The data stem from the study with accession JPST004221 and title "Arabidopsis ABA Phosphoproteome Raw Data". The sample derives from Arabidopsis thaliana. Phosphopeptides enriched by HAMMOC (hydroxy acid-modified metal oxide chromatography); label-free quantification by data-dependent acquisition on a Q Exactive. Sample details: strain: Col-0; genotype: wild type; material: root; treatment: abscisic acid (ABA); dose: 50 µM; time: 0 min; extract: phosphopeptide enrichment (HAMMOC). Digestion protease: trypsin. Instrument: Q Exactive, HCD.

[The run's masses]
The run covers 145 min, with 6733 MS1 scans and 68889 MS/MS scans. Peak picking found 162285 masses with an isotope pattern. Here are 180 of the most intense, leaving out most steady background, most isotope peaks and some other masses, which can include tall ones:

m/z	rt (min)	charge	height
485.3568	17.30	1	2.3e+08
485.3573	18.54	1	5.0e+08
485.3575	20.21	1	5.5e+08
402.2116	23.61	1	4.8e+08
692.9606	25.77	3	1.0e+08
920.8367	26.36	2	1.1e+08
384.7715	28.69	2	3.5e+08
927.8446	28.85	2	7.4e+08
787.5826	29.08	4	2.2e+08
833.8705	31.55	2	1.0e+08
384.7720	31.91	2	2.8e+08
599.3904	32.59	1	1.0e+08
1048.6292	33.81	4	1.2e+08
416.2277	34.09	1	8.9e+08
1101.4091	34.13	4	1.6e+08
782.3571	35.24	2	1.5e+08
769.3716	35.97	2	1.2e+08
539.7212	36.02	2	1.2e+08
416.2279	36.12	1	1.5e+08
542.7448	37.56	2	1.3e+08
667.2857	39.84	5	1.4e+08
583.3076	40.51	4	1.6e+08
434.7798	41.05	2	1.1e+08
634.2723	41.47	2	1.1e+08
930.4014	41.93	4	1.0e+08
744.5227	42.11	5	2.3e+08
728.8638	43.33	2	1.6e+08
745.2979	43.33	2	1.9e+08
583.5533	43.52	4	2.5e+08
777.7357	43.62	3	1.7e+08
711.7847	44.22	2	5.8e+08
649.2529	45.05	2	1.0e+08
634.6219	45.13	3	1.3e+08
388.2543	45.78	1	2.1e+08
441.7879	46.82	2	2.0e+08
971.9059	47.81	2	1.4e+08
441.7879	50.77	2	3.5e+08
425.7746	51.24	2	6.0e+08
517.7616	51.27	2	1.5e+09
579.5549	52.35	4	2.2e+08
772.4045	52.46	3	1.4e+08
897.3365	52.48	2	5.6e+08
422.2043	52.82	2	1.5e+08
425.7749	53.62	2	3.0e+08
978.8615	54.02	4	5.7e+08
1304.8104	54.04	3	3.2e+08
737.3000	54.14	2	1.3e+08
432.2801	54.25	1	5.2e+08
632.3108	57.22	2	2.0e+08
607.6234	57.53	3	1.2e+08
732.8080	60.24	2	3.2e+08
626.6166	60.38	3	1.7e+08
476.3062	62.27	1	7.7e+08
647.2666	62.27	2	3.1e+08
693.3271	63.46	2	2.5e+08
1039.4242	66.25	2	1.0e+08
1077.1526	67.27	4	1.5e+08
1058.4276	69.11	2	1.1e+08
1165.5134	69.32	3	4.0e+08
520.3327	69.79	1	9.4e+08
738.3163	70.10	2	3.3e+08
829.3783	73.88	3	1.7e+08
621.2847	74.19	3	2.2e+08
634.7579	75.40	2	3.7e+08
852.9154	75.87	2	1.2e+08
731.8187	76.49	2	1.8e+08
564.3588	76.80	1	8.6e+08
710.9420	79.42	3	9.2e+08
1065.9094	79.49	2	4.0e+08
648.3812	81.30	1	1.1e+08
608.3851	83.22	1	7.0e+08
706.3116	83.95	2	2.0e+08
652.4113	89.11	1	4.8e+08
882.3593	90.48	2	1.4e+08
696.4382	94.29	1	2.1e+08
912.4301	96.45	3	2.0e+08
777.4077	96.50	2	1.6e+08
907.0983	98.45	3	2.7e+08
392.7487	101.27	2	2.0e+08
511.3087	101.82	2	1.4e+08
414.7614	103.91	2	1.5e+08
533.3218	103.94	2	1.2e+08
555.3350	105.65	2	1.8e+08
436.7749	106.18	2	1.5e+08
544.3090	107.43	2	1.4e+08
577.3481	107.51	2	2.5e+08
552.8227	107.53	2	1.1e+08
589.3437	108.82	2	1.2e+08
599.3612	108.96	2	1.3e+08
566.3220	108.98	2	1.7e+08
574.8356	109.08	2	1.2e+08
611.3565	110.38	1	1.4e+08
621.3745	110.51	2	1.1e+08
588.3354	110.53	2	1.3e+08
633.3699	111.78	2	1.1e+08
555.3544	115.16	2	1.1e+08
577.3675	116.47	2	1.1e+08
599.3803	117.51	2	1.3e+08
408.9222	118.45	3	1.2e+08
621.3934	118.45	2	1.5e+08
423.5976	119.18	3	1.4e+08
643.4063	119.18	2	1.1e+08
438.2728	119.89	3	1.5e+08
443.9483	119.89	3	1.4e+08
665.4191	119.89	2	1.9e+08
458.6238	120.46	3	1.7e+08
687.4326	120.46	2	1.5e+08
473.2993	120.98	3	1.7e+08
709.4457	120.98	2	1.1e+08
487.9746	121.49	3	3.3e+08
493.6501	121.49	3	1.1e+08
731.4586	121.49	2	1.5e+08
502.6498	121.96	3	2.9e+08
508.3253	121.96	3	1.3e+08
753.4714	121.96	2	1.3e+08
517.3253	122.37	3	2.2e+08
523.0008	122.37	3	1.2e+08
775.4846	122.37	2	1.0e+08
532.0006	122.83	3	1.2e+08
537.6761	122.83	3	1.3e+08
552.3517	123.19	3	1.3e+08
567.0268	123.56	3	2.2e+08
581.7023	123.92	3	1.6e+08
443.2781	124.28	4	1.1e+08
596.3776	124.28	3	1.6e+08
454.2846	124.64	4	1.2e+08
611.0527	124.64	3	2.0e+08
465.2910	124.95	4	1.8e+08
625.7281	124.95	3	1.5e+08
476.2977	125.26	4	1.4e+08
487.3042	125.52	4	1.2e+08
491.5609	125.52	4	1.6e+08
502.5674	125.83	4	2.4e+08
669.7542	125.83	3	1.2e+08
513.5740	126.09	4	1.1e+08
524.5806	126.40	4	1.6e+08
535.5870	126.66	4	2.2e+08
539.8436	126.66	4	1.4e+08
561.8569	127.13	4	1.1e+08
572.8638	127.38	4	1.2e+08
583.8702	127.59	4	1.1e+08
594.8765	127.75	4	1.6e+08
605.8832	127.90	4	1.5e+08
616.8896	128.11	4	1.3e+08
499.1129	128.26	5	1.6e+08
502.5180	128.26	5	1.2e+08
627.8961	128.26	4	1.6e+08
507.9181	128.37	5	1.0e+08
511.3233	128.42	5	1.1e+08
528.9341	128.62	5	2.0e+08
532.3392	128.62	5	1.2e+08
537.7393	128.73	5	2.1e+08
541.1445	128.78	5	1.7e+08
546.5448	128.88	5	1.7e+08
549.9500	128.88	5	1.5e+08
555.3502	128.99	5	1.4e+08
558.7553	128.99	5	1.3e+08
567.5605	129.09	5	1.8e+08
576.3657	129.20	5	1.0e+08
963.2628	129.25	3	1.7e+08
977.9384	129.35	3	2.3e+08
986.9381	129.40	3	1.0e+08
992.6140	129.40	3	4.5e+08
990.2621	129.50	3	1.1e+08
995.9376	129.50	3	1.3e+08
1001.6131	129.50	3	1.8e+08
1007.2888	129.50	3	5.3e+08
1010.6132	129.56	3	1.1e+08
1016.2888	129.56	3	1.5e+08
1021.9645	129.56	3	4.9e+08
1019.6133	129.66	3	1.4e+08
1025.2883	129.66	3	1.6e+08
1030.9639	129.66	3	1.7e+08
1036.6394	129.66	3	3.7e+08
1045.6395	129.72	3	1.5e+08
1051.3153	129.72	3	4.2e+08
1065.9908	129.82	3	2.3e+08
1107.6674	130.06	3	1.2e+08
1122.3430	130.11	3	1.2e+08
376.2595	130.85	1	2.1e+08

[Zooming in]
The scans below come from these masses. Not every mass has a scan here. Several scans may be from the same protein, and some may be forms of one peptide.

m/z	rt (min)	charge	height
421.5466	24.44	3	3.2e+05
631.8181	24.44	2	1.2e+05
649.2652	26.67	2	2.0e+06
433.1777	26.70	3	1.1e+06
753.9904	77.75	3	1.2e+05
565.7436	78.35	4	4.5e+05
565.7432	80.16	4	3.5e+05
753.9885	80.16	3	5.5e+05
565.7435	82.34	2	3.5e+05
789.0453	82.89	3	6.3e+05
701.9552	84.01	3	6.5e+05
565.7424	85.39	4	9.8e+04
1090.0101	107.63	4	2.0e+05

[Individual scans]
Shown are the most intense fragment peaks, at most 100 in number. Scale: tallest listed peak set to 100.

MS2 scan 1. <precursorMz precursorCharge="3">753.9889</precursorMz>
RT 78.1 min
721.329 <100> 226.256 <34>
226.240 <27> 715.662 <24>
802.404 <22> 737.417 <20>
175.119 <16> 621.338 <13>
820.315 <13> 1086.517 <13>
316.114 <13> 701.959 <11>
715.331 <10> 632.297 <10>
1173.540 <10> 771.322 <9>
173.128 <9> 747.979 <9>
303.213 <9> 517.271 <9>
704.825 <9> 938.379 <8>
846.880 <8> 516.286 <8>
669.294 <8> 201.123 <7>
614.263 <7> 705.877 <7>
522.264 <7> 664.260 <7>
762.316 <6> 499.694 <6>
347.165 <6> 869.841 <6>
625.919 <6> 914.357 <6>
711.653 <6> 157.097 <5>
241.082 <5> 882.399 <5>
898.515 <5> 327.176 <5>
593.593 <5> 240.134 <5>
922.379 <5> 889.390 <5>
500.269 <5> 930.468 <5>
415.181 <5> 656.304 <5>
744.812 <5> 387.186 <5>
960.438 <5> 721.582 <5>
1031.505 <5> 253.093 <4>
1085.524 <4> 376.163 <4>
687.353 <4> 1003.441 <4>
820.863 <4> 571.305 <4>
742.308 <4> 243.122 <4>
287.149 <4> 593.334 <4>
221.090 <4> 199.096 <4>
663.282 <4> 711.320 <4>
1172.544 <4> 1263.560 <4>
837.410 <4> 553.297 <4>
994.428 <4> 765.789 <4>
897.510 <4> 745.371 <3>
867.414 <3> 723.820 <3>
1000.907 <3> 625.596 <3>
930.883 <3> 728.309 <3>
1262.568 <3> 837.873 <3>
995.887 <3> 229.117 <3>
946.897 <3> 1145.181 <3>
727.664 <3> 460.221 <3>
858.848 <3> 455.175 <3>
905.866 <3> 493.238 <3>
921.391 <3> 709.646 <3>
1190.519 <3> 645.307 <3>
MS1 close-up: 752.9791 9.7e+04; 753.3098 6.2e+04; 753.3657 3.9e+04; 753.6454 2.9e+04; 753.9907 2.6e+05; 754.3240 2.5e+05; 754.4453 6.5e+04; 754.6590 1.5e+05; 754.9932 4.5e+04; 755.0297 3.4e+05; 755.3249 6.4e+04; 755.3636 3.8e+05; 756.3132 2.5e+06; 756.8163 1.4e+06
Peaks accounted for: y1 +R = 175.119, y2 +K = 303.213, y5 +GSS(ph) = 614.263, y6++ +H = 376.163, y8++ +C(cam)S = 499.694, y13++ = 820.315, y14++ +V = 869.841, y15++ +H = 938.379, y16++ +D = 995.887, y16+++ = 664.260, y17+++ +L = 701.959, b2 +GV = 157.097, b5 +LDH = 522.264, b6 +V = 621.338, b8 +SE = 837.410, b11 +YFD = 1262.568, y5-H3PO4 = 516.286, y6-H3PO4++ = 327.176, y11-H3PO4++ = 663.282, y13-H3PO4++ = 771.322, y14-H3PO4++ = 820.863, y15-H3PO4++ = 889.390, y16-H3PO4++ = 946.897, y17-H3PO4++ = 1003.441, b18-H3PO4++ = 994.428, precursor-H3PO4+++ = 721.329, precursor-H2O+++ = 747.979, b11 13C = 1263.560
Top hit: GVLDHVSEYFDC(cam)SHGSS(ph)KR
Match confidence: 60%
Other contenders: GVLDHVSEYFDC(cam)SHGS(ph)SKR - 35%

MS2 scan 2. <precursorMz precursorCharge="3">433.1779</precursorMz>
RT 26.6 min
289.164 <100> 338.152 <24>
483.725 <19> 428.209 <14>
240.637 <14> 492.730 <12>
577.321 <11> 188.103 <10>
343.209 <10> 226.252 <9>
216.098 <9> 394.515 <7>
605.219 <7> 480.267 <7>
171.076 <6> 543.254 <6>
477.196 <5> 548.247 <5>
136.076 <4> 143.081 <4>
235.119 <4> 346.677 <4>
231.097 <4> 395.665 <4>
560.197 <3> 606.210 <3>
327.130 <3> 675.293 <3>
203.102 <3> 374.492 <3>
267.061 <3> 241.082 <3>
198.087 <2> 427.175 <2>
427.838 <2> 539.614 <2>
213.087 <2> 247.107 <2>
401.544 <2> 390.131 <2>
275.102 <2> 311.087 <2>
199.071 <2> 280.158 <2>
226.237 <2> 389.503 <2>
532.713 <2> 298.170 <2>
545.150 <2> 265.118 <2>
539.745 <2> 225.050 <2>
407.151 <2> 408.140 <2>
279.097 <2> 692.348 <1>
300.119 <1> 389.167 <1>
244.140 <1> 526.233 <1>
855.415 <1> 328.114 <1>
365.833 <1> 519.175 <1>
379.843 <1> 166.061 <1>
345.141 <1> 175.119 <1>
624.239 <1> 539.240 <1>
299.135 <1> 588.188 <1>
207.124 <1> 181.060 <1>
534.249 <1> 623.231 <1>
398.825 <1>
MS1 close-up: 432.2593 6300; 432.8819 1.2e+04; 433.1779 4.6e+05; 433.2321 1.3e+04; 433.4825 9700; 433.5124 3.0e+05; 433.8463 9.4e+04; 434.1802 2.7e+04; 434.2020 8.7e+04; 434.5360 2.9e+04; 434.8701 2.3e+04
Peaks accounted for: y1 +R = 175.119, y5 = 675.293, y5++ = 338.152, y6++ +D = 395.665, y7++ +Y = 477.196, b2 +NT = 216.098, b3 +E = 345.141, b5 +YD = 623.231, y2-H3PO4 = 244.140, y3-H3PO4 = 343.209, y4-H3PO4 = 480.267, y4-H3PO4++ = 240.637, y5-H3PO4 = 577.321, y5-H3PO4++ = 289.164, y6-H3PO4 = 692.348, y6-H3PO4++ = 346.677, y7-H3PO4 = 855.415, y7-H3PO4++ = 428.209, y8-H3PO4++ = 492.730, y8-H2O++ = 532.713, y9-H3PO4++ = 543.254, b2-H2O = 198.087, b2-NH3 = 199.071, b3-H2O = 327.130, b3-NH3 = 328.114, b5-H2O = 605.219, b5-NH3 = 606.210, a2 = 188.103, precursor-H2O+++ = 427.175, internal TE-CO = 203.102, internal PH-CO = 207.124, internal DP = 213.087, internal TE = 231.097, internal PH = 235.119, internal YD = 279.097, internal EYD-H2O = 390.131, internal EYD = 408.140, imm. Y = 136.076
Top hit: NTEYDPHVS(ph)R
Match confidence: 99%

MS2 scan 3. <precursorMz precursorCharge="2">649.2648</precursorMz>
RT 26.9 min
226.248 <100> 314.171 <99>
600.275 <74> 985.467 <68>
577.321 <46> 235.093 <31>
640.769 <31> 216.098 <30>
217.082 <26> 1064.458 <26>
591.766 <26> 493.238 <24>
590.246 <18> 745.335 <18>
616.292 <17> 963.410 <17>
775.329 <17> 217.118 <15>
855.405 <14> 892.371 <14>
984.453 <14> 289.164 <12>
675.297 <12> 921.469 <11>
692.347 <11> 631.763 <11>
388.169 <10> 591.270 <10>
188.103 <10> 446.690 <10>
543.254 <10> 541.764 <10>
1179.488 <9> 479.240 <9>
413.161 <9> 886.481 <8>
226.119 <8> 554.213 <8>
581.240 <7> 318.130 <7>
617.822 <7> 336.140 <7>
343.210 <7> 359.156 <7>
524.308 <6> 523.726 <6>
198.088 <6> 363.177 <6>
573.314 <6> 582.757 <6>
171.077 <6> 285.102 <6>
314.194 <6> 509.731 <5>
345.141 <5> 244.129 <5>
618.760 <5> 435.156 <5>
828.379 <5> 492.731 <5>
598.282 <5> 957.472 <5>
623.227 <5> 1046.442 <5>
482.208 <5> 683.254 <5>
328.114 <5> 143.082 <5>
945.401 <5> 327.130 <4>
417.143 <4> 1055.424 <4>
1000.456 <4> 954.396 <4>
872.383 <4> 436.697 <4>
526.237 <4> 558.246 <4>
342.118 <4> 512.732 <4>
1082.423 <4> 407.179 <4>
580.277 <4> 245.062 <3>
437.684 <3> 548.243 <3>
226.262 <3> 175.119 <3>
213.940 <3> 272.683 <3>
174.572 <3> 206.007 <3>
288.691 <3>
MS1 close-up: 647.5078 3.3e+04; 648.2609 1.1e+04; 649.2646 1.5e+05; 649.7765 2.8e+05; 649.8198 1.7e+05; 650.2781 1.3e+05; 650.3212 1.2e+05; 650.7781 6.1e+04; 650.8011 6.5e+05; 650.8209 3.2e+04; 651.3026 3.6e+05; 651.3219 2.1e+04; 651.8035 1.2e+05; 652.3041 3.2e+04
The same neutral mass as scan 2, in a different charge state and at about the same time. Recurring here: scan 2's b2, b3, b5, y1 and y5.
Peaks accounted for: y1 +R = 175.119, y2 +S(ph) = 342.118, y5 +PHV = 675.297, y8 +EYD = 1082.423, b2 +NT = 216.098, b3 +E = 345.141, b5 +YD = 623.227, y3-H3PO4 = 343.210, y5-H3PO4 = 577.321, y5-H3PO4++ = 289.164, y6-H3PO4 = 692.347, y7-H3PO4 = 855.405, y8-H3PO4 = 984.453, y8-H3PO4++ = 492.731, y9-H3PO4++ = 543.254, b2-H2O = 198.088, b3-H2O = 327.130, b3-NH3 = 328.114, a2 = 188.103, precursor-H3PO4++ = 600.275
Top hit: NTEYDPHVS(ph)R
Match confidence: 99%

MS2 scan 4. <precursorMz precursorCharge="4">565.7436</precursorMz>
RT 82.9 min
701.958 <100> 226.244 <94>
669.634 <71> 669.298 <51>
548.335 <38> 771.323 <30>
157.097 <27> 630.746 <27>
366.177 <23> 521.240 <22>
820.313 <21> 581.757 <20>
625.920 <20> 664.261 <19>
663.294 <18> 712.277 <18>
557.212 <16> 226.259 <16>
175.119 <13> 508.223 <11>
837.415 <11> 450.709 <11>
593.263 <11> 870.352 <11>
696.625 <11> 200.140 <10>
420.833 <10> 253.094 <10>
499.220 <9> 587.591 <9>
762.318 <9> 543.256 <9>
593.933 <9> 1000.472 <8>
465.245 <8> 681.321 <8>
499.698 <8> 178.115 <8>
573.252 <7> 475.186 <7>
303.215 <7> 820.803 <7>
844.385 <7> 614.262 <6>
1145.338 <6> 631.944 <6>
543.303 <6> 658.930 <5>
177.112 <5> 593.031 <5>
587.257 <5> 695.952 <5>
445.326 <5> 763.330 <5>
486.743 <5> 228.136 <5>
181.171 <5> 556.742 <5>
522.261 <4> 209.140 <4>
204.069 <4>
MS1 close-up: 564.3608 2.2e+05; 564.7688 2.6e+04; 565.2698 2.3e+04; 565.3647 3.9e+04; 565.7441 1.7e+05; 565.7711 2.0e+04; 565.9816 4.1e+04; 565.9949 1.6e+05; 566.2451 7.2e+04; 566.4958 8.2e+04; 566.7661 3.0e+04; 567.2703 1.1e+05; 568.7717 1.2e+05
Peaks accounted for: y1 +R = 175.119, y2 +K = 303.215, y5 +GSS(ph) = 614.262, y8++ +C(cam)SH = 499.698, y9++ +D = 557.212, y10++ +F = 630.746, y10+++ = 420.833, y11++ +Y = 712.277, y11+++ = 475.186, y13++ +SE = 820.313, y15+++ +HV = 625.920, y16+++ +D = 664.261, y17+++ +L = 701.958, b2 +GV = 157.097, b5 +LDH = 522.261, b8 +VSE = 837.415, b9 +Y = 1000.472, b18+++ = 695.952, y8-H3PO4++ = 450.709, y9-H3PO4++ = 508.223, y10-H3PO4++ = 581.757, y11-H3PO4++ = 663.294, y13-H3PO4++ = 771.323, internal DH = 253.094, internal LDH = 366.177, internal VLDH = 465.245
Top hit: GVLDHVSEYFDC(cam)SHGSS(ph)KR
Match confidence: 55%
Other contenders: GVLDHVSEYFDC(cam)SHGS(ph)SKR - 35%; GVLDHVSEYFDC(cam)S(ph)HGSSKR - 10%

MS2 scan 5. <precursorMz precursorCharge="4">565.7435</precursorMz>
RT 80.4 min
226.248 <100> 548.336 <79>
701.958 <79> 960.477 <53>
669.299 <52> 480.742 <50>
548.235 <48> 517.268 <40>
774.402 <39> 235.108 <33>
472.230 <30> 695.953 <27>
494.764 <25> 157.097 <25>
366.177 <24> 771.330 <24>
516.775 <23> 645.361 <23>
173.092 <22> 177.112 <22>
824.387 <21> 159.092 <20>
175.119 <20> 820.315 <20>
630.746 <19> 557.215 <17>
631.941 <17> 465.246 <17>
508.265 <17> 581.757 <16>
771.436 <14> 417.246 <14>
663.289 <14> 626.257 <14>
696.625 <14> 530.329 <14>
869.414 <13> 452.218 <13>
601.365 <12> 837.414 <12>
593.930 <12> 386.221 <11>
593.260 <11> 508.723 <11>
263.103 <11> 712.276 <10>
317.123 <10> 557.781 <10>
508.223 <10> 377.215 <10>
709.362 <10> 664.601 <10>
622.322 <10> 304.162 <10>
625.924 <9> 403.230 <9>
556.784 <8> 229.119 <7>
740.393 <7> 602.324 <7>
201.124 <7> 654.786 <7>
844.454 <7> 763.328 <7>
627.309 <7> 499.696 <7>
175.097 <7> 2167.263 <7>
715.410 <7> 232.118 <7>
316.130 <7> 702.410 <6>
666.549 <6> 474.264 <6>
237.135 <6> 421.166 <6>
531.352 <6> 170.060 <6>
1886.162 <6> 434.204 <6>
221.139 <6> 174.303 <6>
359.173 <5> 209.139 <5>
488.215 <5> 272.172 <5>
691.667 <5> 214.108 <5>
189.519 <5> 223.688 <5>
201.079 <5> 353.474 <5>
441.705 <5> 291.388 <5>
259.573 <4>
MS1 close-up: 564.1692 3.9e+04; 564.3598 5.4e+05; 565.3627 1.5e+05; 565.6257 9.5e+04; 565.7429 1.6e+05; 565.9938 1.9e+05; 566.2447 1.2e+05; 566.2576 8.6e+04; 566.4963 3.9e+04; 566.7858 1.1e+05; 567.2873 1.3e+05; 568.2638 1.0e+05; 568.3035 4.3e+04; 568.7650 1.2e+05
Peaks accounted for: y1 +R = 175.119, y8++ = 499.696, y9++ +D = 557.215, y10++ +F = 630.746, y11++ +Y = 712.276, y13++ +SE = 820.315, y15+++ +HV = 625.924, y17+++ +LD = 701.958, b2 +GV = 157.097, b8 = 837.414, b18+++ = 695.953, y5-NH3 = 517.268, y9-H3PO4++ = 508.223, y10-H3PO4++ = 581.757, y11-H3PO4++ = 663.289, y13-H3PO4++ = 771.330, internal LDH = 366.177, internal VLDH = 465.246, y9-H3PO4++ 13C = 508.723, y15+++ 13C = 626.257
Top hit: GVLDHVSEYFDC(cam)S(ph)HGSSKR
Match confidence: 45%
Other contenders: GVLDHVSEYFDC(cam)SHGS(ph)SKR - 30%; GVLDHVSEYFDC(cam)SHGSS(ph)KR - 20%

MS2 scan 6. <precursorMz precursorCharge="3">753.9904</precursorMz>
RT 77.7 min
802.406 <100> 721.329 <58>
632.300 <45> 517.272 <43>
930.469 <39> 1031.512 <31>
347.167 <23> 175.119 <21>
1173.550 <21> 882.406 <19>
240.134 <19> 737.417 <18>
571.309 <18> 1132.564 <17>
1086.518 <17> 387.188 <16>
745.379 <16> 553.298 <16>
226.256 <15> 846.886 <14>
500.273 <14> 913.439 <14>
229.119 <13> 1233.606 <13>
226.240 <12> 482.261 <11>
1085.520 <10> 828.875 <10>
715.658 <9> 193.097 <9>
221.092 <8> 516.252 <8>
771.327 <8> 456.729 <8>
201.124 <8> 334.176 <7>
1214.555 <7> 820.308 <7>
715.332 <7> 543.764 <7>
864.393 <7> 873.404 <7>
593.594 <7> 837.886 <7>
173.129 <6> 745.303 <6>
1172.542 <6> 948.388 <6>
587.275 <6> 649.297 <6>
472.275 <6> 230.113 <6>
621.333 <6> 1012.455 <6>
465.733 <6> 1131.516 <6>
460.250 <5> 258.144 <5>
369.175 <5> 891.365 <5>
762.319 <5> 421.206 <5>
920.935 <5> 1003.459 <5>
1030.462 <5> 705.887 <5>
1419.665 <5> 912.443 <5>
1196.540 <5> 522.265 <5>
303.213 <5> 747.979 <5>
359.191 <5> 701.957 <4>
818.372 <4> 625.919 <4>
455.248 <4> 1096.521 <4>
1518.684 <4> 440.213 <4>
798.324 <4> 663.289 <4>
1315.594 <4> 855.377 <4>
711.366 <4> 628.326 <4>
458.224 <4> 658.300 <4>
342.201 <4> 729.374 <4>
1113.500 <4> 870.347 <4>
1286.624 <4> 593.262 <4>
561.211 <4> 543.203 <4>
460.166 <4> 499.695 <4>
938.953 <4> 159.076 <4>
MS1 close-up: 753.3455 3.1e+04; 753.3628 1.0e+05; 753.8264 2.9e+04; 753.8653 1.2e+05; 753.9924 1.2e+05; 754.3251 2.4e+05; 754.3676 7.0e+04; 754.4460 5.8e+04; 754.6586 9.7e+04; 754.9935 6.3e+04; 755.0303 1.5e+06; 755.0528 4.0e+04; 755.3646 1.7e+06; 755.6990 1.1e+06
Peaks accounted for: y1 +R = 175.119, y2 +K = 303.213, y8++ = 499.695, y13++ = 820.308, y17+++ = 701.957, b5 = 522.265, b6 +V = 621.333, y4-NH3 = 460.250, y5-NH3 = 517.272, y11-H3PO4++ = 663.289, y13-H3PO4++ = 771.327, precursor-H3PO4+++ = 721.329, precursor-H2O+++ = 747.979
Top hit: GVLDHVSEYFDC(cam)S(ph)HGSSKR
Match confidence: 75%
Other contenders: GVLDHVSEYFDC(cam)SHGS(ph)SKR - 5%; GVLDHVSEYFDC(cam)SHGSS(ph)KR - 5%

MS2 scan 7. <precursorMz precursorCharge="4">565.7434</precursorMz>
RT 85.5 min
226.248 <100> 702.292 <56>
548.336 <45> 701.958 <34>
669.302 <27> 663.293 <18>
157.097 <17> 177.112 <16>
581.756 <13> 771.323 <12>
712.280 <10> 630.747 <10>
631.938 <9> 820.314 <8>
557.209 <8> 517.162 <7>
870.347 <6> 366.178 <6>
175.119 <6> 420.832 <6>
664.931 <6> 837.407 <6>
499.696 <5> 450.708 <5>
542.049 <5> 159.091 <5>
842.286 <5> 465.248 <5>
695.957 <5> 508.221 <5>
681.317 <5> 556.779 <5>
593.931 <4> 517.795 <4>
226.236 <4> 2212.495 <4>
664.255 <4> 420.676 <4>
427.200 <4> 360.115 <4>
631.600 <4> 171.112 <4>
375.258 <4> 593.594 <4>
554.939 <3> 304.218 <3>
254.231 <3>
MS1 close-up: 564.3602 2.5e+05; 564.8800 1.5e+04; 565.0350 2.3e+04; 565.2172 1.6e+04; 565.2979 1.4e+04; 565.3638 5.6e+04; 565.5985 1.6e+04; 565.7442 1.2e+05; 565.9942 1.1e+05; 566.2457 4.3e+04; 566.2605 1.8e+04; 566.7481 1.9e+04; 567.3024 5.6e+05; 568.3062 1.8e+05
Peaks accounted for: y1 +R = 175.119, y8++ = 499.696, y9++ +D = 557.209, y10++ +F = 630.747, y10+++ = 420.832, y11++ +Y = 712.280, y13++ +SE = 820.314, y16+++ +DHV = 664.255, y17+++ +L = 701.958, b2 +GV = 157.097, b8 = 837.407, b18+++ = 695.957, y8-H3PO4++ = 450.708, y9-H3PO4++ = 508.221, y10-H3PO4++ = 581.756, y11-H3PO4++ = 663.293, y13-H3PO4++ = 771.323, internal LDH = 366.178, internal VLDH = 465.248, y17+++ 13C = 702.292
Top hit: GVLDHVSEYFDC(cam)SHGS(ph)SKR
Match confidence: 35%
Other contenders: GVLDHVSEYFDC(cam)SHGSS(ph)KR - 30%; GVLDHVSEYFDC(cam)S(ph)HGSSKR - 25%

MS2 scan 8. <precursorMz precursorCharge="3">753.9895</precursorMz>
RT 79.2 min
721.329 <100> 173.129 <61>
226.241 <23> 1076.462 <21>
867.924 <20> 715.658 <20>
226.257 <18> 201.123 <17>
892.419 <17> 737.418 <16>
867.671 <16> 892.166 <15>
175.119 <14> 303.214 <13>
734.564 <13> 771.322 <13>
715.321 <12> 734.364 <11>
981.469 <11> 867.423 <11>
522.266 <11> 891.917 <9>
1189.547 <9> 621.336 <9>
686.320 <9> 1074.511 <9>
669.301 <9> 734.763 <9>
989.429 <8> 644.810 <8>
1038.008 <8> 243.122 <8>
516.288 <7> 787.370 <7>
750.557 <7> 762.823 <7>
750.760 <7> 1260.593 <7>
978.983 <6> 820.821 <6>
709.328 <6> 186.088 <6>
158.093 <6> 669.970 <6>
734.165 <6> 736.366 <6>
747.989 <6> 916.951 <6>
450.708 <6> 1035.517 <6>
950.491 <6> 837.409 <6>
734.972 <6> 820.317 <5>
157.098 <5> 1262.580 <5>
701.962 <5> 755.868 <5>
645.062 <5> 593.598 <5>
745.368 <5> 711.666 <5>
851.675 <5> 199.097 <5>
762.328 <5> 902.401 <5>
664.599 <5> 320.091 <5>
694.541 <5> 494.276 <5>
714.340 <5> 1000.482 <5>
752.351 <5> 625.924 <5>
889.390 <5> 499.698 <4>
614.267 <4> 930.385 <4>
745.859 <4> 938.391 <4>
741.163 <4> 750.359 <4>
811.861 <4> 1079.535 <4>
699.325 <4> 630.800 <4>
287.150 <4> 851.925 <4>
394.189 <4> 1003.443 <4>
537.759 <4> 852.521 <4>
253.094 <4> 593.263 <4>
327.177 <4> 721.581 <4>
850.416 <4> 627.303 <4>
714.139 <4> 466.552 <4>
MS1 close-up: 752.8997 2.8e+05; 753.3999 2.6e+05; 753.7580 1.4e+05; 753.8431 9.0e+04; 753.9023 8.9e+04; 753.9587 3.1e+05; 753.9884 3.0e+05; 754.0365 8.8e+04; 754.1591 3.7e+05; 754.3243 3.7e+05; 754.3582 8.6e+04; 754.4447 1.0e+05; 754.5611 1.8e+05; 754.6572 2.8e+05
Peaks accounted for: y1 +R = 175.119, y2 +K = 303.214, y5 +GSS(ph) = 614.267, y8++ +C(cam)SH = 499.698, y13++ = 820.317, y17+++ = 701.962, b2 +GV = 157.098, b5 +LDH = 522.266, b6 +V = 621.336, b8 +SE = 837.409, b9 +Y = 1000.482, b11 +FD = 1262.580, y1-NH3 = 158.093, y5-H3PO4 = 516.288, y6-H3PO4++ = 327.177, y8-H3PO4++ = 450.708, y13-H3PO4++ = 771.322, y15-H3PO4++ = 889.390, y17-H3PO4++ = 1003.443, b17-H3PO4++ = 930.385, a5 = 494.276, precursor-H3PO4+++ = 721.329, precursor-H2O+++ = 747.989, y13++ 13C = 820.821
Top hit: GVLDHVSEYFDC(cam)SHGSS(ph)KR
Match confidence: 70%
Other contenders: GVLDHVSEYFDC(cam)SHGS(ph)SKR - 25%

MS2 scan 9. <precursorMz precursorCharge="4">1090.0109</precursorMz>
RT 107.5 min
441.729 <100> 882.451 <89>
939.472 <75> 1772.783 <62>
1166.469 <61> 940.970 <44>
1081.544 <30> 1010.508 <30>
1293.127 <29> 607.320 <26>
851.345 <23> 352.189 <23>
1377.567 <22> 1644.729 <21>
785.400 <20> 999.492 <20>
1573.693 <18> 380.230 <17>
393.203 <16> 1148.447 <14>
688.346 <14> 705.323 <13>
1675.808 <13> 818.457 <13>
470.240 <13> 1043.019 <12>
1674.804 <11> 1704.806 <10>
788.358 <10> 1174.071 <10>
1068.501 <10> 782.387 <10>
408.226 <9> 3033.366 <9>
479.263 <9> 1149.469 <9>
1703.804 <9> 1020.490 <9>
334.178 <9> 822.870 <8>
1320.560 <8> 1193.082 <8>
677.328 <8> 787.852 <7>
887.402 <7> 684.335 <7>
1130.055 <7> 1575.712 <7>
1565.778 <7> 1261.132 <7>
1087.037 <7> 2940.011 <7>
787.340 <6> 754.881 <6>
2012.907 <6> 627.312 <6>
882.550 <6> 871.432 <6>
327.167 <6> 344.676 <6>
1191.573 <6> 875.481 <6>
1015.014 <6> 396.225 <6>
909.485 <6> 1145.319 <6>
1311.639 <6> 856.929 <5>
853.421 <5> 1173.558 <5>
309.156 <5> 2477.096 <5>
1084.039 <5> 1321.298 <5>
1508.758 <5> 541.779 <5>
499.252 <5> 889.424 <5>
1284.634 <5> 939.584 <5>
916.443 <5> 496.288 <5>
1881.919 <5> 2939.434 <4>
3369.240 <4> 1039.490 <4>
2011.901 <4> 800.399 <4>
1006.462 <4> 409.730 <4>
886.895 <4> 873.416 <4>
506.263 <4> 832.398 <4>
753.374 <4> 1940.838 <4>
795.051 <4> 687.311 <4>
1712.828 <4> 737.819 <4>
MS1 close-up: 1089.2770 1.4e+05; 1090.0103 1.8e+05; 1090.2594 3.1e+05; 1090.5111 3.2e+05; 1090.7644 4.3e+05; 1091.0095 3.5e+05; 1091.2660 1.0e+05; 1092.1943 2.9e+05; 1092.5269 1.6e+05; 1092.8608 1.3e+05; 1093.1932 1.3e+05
Peaks accounted for: none made
Top hit: none found

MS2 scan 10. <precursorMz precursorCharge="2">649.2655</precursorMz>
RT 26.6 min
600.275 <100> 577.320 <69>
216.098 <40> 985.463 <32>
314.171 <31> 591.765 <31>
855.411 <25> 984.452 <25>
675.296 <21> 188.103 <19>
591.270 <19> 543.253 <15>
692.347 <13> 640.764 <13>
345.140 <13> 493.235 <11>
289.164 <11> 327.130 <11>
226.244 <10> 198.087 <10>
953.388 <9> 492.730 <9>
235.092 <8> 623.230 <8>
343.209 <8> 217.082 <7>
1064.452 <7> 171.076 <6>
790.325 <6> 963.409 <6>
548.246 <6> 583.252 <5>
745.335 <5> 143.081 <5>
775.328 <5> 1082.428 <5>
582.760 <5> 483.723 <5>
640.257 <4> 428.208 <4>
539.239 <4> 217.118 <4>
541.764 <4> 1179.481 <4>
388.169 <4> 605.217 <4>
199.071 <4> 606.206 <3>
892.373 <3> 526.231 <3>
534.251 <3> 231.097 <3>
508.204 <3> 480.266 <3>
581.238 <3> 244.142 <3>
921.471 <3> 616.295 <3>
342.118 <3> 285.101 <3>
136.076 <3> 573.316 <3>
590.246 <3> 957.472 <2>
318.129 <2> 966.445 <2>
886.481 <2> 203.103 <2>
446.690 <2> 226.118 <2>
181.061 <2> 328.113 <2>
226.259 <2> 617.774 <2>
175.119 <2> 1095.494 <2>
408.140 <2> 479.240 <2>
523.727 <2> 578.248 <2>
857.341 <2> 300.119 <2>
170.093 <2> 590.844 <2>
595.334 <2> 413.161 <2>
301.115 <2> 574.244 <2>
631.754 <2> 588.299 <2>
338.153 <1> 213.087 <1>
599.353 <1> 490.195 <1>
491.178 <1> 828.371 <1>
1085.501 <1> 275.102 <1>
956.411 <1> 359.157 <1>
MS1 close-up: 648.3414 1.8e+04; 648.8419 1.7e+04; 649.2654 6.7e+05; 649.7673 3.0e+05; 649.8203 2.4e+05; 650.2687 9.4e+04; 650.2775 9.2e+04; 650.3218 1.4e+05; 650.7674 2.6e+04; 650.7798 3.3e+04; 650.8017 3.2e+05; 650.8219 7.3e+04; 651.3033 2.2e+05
Same precursor as scan 3 and at about the same time. Shared peaks include scan 3's b2, b3, b5, y1, y2, y5 and y8.
Peaks accounted for: y1 +R = 175.119, y2 +S(ph) = 342.118, y4 +HV = 578.248, y5 +P = 675.296, y5++ = 338.153, y6 +D = 790.325, y7 +Y = 953.388, y8 +E = 1082.428, b2 +NT = 216.098, b3 +E = 345.140, b4 +Y = 508.204, b5 +D = 623.230, b7 +PH = 857.341, b8 +V = 956.411, y2-H3PO4 = 244.142, y3-H3PO4 = 343.209, y4-H3PO4 = 480.266, y5-H3PO4 = 577.320, y5-H3PO4++ = 289.164, y6-H3PO4 = 692.347, y7-H3PO4 = 855.411, y7-H3PO4++ = 428.208, y8-H3PO4 = 984.452, y8-H3PO4++ = 492.730, y9-H3PO4 = 1085.501, y9-H3PO4++ = 543.253, b2-H2O = 198.087, b2-NH3 = 199.071, b3-H2O = 327.130, b3-NH3 = 328.113, b4-H2O = 490.195, b4-NH3 = 491.178, b5-H2O = 605.217, b5-NH3 = 606.206, a2 = 188.103, precursor-H3PO4++ = 600.275, precursor-H2O++ = 640.257, internal TE-CO = 203.103, internal DP = 213.087, internal TE = 231.097, internal EYD = 408.140, imm. Y = 136.076
Top hit: NTEYDPHVS(ph)R
Match confidence: 99%

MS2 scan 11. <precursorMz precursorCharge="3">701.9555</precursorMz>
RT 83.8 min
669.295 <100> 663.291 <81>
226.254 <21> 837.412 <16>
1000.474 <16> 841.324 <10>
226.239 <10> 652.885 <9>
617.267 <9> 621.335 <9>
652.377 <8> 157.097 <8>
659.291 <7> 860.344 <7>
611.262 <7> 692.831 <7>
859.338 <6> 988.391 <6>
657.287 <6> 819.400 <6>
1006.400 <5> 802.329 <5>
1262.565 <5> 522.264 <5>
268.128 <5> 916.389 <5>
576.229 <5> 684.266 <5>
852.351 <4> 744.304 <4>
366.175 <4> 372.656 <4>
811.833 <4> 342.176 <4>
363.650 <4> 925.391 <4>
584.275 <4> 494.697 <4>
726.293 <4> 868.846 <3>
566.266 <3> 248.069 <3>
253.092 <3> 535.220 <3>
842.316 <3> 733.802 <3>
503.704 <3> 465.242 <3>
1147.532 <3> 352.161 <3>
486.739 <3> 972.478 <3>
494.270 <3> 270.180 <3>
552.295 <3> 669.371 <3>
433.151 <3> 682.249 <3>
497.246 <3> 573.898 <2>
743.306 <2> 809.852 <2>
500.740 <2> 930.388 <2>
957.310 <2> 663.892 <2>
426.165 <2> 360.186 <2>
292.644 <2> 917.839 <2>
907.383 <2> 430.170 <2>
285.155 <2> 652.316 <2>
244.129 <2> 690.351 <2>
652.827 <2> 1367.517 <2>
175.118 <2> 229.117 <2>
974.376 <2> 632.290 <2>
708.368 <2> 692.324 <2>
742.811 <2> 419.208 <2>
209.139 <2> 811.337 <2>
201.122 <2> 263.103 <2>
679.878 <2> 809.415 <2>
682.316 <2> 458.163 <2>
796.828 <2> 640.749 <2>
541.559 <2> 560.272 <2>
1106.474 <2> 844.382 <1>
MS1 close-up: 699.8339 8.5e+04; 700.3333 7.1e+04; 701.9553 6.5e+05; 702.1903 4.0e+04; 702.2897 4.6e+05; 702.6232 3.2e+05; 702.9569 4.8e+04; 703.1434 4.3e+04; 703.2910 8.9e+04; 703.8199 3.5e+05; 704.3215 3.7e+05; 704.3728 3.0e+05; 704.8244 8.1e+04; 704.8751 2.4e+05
Peaks accounted for: y4 = 458.163, y6 +SH = 682.249, y8 +DC(cam) = 957.310, y15++ = 917.839, y16++ +L = 974.376, b2 +GV = 157.097, b3 +L = 270.180, b5 +DH = 522.264, b6 +V = 621.335, b7 +S = 708.368, b8 +E = 837.412, b8++ = 419.208, b9 +Y = 1000.474, b9++ = 500.740, b10 +F = 1147.532, b11 +D = 1262.565, b15++ = 852.351, y4-H3PO4 = 360.186, y5-H3PO4 = 497.246, y6-H3PO4 = 584.275, y6-H3PO4++ = 292.644, y7-H3PO4 = 744.304, y7-H3PO4++ = 372.656, y8-H3PO4 = 859.338, y8-H3PO4++ = 430.170, y9-H3PO4 = 1006.400, y9-H3PO4++ = 503.704, y13-H3PO4++ = 742.811, y14-H3PO4++ = 811.337, y15-H3PO4++ = 868.846, y16-H3PO4++ = 925.391, b7-H2O = 690.351, b8-H2O = 819.400, b17-H3PO4++ = 930.388, a5 = 494.270, a8 = 809.415, a9 = 972.478, precursor-H3PO4+++ = 669.295, internal LD-CO = 201.122, internal LD = 229.117, internal C(cam)S = 248.069, internal DH = 253.092, internal FD = 263.103, internal DHV = 352.161, internal LDH = 366.175, internal YFD = 426.165, internal VLDH = 465.242
Top hit: GVLDHVSEYFDC(cam)SHGSS(ph)K
Match confidence: 75%
Other contenders: GVLDHVSEYFDC(cam)SHGS(ph)SK - 25%

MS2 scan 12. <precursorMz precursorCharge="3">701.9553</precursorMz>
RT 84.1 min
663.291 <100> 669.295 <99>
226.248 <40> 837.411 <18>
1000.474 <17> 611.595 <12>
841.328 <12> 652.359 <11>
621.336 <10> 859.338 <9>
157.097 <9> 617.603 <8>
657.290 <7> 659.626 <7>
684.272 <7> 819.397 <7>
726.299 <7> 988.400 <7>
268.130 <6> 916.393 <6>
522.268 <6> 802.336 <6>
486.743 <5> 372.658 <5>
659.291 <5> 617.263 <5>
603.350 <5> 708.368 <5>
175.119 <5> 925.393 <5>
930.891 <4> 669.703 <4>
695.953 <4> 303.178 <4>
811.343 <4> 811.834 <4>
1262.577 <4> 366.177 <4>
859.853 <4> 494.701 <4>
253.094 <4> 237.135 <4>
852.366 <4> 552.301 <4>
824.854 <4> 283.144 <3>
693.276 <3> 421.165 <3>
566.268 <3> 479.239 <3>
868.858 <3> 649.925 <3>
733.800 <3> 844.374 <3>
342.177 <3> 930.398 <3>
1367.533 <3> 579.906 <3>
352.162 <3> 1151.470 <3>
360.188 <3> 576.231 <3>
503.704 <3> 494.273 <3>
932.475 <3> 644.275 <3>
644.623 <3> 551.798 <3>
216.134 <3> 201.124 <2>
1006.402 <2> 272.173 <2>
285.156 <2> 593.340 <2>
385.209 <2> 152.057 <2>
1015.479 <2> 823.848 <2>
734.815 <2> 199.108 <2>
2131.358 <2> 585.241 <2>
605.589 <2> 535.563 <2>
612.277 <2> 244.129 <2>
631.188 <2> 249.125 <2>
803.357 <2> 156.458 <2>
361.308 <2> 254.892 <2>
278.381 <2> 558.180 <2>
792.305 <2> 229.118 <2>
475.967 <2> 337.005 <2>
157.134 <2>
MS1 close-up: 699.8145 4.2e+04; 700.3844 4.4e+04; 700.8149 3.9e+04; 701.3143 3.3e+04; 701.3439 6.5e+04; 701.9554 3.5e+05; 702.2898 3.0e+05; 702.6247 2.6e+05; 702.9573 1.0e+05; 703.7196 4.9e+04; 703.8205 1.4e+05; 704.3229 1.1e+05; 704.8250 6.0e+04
Peaks accounted for: y16+++ = 649.925, b2 +GV = 157.097, b4 +LD = 385.209, b5 +H = 522.268, b6 +V = 621.336, b7 +S = 708.368, b8 +E = 837.411, b9 +Y = 1000.474, b11 +FD = 1262.577, b14++ +C(cam)SH = 823.848, b15++ +G = 852.366, y2-H3PO4 = 216.134, y4-H3PO4 = 360.188, y5-H3PO4++ = 249.125, y7-H3PO4++ = 372.658, y8-H3PO4 = 859.338, y9-H3PO4 = 1006.402, y9-H3PO4++ = 503.704, y10-H3PO4++ = 585.241, y12-H3PO4++ = 693.276, y14-H3PO4++ = 811.343, y15-H3PO4++ = 868.858, y16-H3PO4++ = 925.393, b8-H2O = 819.397, a5 = 494.273, a6 = 593.340, precursor-H3PO4+++ = 669.295, precursor-H2O+++ = 695.953, internal DHV = 352.162, internal LDH = 366.177
Top hit: GVLDHVSEYFDC(cam)SHGSS(ph)K
Match confidence: 75%
Other contenders: GVLDHVSEYFDC(cam)SHGS(ph)SK - 25%

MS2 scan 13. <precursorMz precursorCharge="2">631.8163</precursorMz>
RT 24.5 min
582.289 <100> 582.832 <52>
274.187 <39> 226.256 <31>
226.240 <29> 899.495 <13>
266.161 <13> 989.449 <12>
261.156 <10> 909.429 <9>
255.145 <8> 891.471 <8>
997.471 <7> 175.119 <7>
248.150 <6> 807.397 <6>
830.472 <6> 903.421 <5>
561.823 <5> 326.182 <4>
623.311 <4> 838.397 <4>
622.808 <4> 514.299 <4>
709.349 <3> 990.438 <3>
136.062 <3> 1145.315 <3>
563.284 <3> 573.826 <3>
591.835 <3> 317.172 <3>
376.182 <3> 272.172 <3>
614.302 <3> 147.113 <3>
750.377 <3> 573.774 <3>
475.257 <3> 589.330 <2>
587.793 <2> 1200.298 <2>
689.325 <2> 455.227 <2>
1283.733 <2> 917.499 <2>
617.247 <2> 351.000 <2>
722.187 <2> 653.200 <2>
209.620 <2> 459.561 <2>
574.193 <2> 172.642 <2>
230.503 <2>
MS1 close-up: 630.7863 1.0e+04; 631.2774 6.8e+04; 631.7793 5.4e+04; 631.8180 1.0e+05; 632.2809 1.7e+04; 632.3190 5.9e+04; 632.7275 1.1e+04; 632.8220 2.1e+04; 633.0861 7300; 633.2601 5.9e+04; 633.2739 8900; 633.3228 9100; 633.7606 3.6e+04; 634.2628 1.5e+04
Peaks accounted for: y1 +R = 175.119, y2 +V = 274.187, y5 +TVD = 589.330, y7 +LQ = 830.472, y8 +S(ph) = 997.471, y9++ +K = 563.284, b2 +HK = 266.161, b8 = 989.449, y8-H3PO4 = 899.495, y9-H3PO4++ = 514.299, b2-H2O = 248.150, b8-H3PO4 = 891.471, precursor-H3PO4++ = 582.832, precursor-H2O++ = 622.808, precursor-H2O++ 13C = 623.311
Top hit: HKS(ph)LQTVDVR
Match confidence: 99%

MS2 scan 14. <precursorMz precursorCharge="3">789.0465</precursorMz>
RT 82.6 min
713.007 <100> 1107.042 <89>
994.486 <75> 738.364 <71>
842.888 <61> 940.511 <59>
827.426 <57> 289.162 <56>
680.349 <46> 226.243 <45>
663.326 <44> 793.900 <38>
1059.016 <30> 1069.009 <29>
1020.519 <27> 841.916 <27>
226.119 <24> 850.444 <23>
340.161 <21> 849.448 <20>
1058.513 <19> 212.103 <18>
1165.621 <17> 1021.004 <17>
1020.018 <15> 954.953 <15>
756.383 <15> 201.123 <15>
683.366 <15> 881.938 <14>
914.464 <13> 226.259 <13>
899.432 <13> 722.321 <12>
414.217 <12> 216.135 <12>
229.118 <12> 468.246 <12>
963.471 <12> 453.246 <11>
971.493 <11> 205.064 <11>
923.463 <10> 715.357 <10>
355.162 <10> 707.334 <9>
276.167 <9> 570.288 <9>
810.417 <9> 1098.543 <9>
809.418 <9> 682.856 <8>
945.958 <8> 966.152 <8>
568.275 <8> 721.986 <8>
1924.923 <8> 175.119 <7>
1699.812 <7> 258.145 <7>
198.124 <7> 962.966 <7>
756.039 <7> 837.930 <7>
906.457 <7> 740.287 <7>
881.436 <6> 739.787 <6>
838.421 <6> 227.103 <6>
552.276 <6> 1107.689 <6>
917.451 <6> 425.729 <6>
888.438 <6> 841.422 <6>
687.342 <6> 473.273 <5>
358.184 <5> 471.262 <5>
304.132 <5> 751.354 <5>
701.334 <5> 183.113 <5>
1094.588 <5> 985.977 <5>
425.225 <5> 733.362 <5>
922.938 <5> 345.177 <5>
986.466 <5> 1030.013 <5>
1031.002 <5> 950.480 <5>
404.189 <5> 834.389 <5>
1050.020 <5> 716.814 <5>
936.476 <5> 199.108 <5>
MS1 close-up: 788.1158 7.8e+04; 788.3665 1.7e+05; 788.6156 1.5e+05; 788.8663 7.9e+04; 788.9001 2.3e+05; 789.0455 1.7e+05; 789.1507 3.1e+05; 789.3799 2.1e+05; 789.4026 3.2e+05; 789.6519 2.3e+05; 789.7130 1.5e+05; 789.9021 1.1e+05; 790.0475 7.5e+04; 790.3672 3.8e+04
Peaks accounted for: y1 +R = 175.119, y2 +T = 276.167, y4 +FE = 552.276, y7 +PTV = 849.448, y7++ = 425.225, y8 +S = 936.476, y15++ = 842.888, y16++ +I = 899.432, y17++ +Q = 963.471, y19++ +PN = 1069.009, y19+++ = 713.007, y20+++ +D = 751.354, b2 +ID = 229.118, b5 +PNQ = 568.275, y15-H3PO4++ = 793.900, y16-H3PO4++ = 850.444, y17-H3PO4++ = 914.464, y17-NH3++ = 954.953, y18-H3PO4++ = 971.493, y19-H3PO4++ = 1020.018, a2 = 201.123, precursor-H3PO4+++ = 756.383, internal PNQ = 340.161, internal PNQI = 453.246, y19-H3PO4++ 13C = 1020.519
Top hit: IDPNQIPRPGS(ph)SSSPTVFETR
Match confidence: 35%
Other contenders: IDPNQIPRPGSS(ph)SSPTVFETR - 30%; IDPNQIPRPGSSS(ph)SPTVFETR - 25%; IDPNQIPRPGSSSS(ph)PTVFETR - 5%
Likely interfering peptide: SGISKPEQIPGAPESYFHDRPIITQNNR, 4+, precursor 788.65. Ions: b3 = 258.145, y2 = 289.162, b4 = 345.177, b5 = 473.273, b8 = 827.426, b9 = 940.511, b11 = 1094.588, b12 = 1165.621

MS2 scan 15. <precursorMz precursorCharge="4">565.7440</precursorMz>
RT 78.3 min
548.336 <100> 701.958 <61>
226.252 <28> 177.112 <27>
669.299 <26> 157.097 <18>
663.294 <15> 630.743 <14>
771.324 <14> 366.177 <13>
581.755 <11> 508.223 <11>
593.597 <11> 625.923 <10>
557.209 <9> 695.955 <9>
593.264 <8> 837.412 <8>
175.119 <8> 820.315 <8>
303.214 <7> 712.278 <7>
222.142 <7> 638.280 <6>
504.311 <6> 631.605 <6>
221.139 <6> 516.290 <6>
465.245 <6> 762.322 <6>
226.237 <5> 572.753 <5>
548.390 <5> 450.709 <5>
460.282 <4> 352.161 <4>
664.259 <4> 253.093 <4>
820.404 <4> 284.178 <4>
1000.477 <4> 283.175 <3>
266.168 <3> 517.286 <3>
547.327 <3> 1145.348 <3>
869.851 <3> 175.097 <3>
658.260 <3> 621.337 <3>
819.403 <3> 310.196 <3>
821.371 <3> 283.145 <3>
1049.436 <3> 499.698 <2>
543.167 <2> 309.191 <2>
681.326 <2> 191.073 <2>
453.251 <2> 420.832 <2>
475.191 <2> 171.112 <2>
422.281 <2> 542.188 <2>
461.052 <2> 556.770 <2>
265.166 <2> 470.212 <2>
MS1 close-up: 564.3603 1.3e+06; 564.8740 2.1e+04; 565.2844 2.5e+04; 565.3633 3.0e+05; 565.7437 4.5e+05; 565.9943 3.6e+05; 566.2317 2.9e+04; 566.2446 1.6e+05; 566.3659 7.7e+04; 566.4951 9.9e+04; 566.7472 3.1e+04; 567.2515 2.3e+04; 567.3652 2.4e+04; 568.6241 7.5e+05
Peaks accounted for: y1 +R = 175.119, y2 +K = 303.214, y3 +S(ph) = 470.212, y8++ = 499.698, y9++ +D = 557.209, y10++ +F = 630.743, y10+++ = 420.832, y11++ +Y = 712.278, y11+++ = 475.191, y13++ +SE = 820.315, y14++ +V = 869.851, y15+++ +H = 625.923, y16+++ +D = 664.259, y17+++ +L = 701.958, b2 +GV = 157.097, b6 = 621.337, b8 +SE = 837.412, b9 +Y = 1000.477, b18+++ = 695.955, y5-H3PO4 = 516.290, y8-H3PO4++ = 450.709, y9-H3PO4++ = 508.223, y10-H3PO4++ = 581.755, y11-H3PO4++ = 663.294, y13-H3PO4++ = 771.324, b8-H2O = 819.403, internal DH = 253.093, internal DHV = 352.161, internal LDH = 366.177, internal VLDH = 465.245
Top hit: GVLDHVSEYFDC(cam)SHGSS(ph)KR
Match confidence: 85%
Other contenders: GVLDHVSEYFDC(cam)SHGS(ph)SKR - 10%

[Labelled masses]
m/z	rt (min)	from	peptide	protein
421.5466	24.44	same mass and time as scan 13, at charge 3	HKS(ph)LQTVDVR	HIPP25
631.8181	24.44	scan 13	HKS(ph)LQTVDVR	HIPP25
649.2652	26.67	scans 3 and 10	NTEYDPHVS(ph)R	HIPP25
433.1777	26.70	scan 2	NTEYDPHVS(ph)R	HIPP25
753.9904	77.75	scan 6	GVLDHVSEYFDC(cam)S(ph)HGSSKR (site uncertain)	HIPP25
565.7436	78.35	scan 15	GVLDHVSEYFDC(cam)SHGSS(ph)KR (site uncertain)	HIPP25
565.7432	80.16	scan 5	GVLDHVSEYFDC(cam)S(ph)HGSSKR (site uncertain)	HIPP25
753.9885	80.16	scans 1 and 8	GVLDHVSEYFDC(cam)SHGSS(ph)KR (site uncertain)	HIPP25
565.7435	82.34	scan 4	GVLDHVSEYFDC(cam)SHGSS(ph)KR (site uncertain)	HIPP25
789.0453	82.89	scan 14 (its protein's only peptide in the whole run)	IDPNQIPRPGS(ph)SSSPTVFETR (site uncertain)	SEC24C (rests on one peptide)
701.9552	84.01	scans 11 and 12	GVLDHVSEYFDC(cam)SHGSS(ph)K (site uncertain)	HIPP25
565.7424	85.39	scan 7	GVLDHVSEYFDC(cam)SHGS(ph)SKR (site uncertain)	HIPP25
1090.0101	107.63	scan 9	unknown	-

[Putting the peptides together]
- Scans 1, 2, 3, 4, 5, 6, 7, 8, 10, 11, 12, 13 and 15: 4 peptides of Heavy metal-associated isoprenylated plant protein 25 (HIPP25, O49613). These scans cover residues 2-30 and 118-127 of its 153 residues.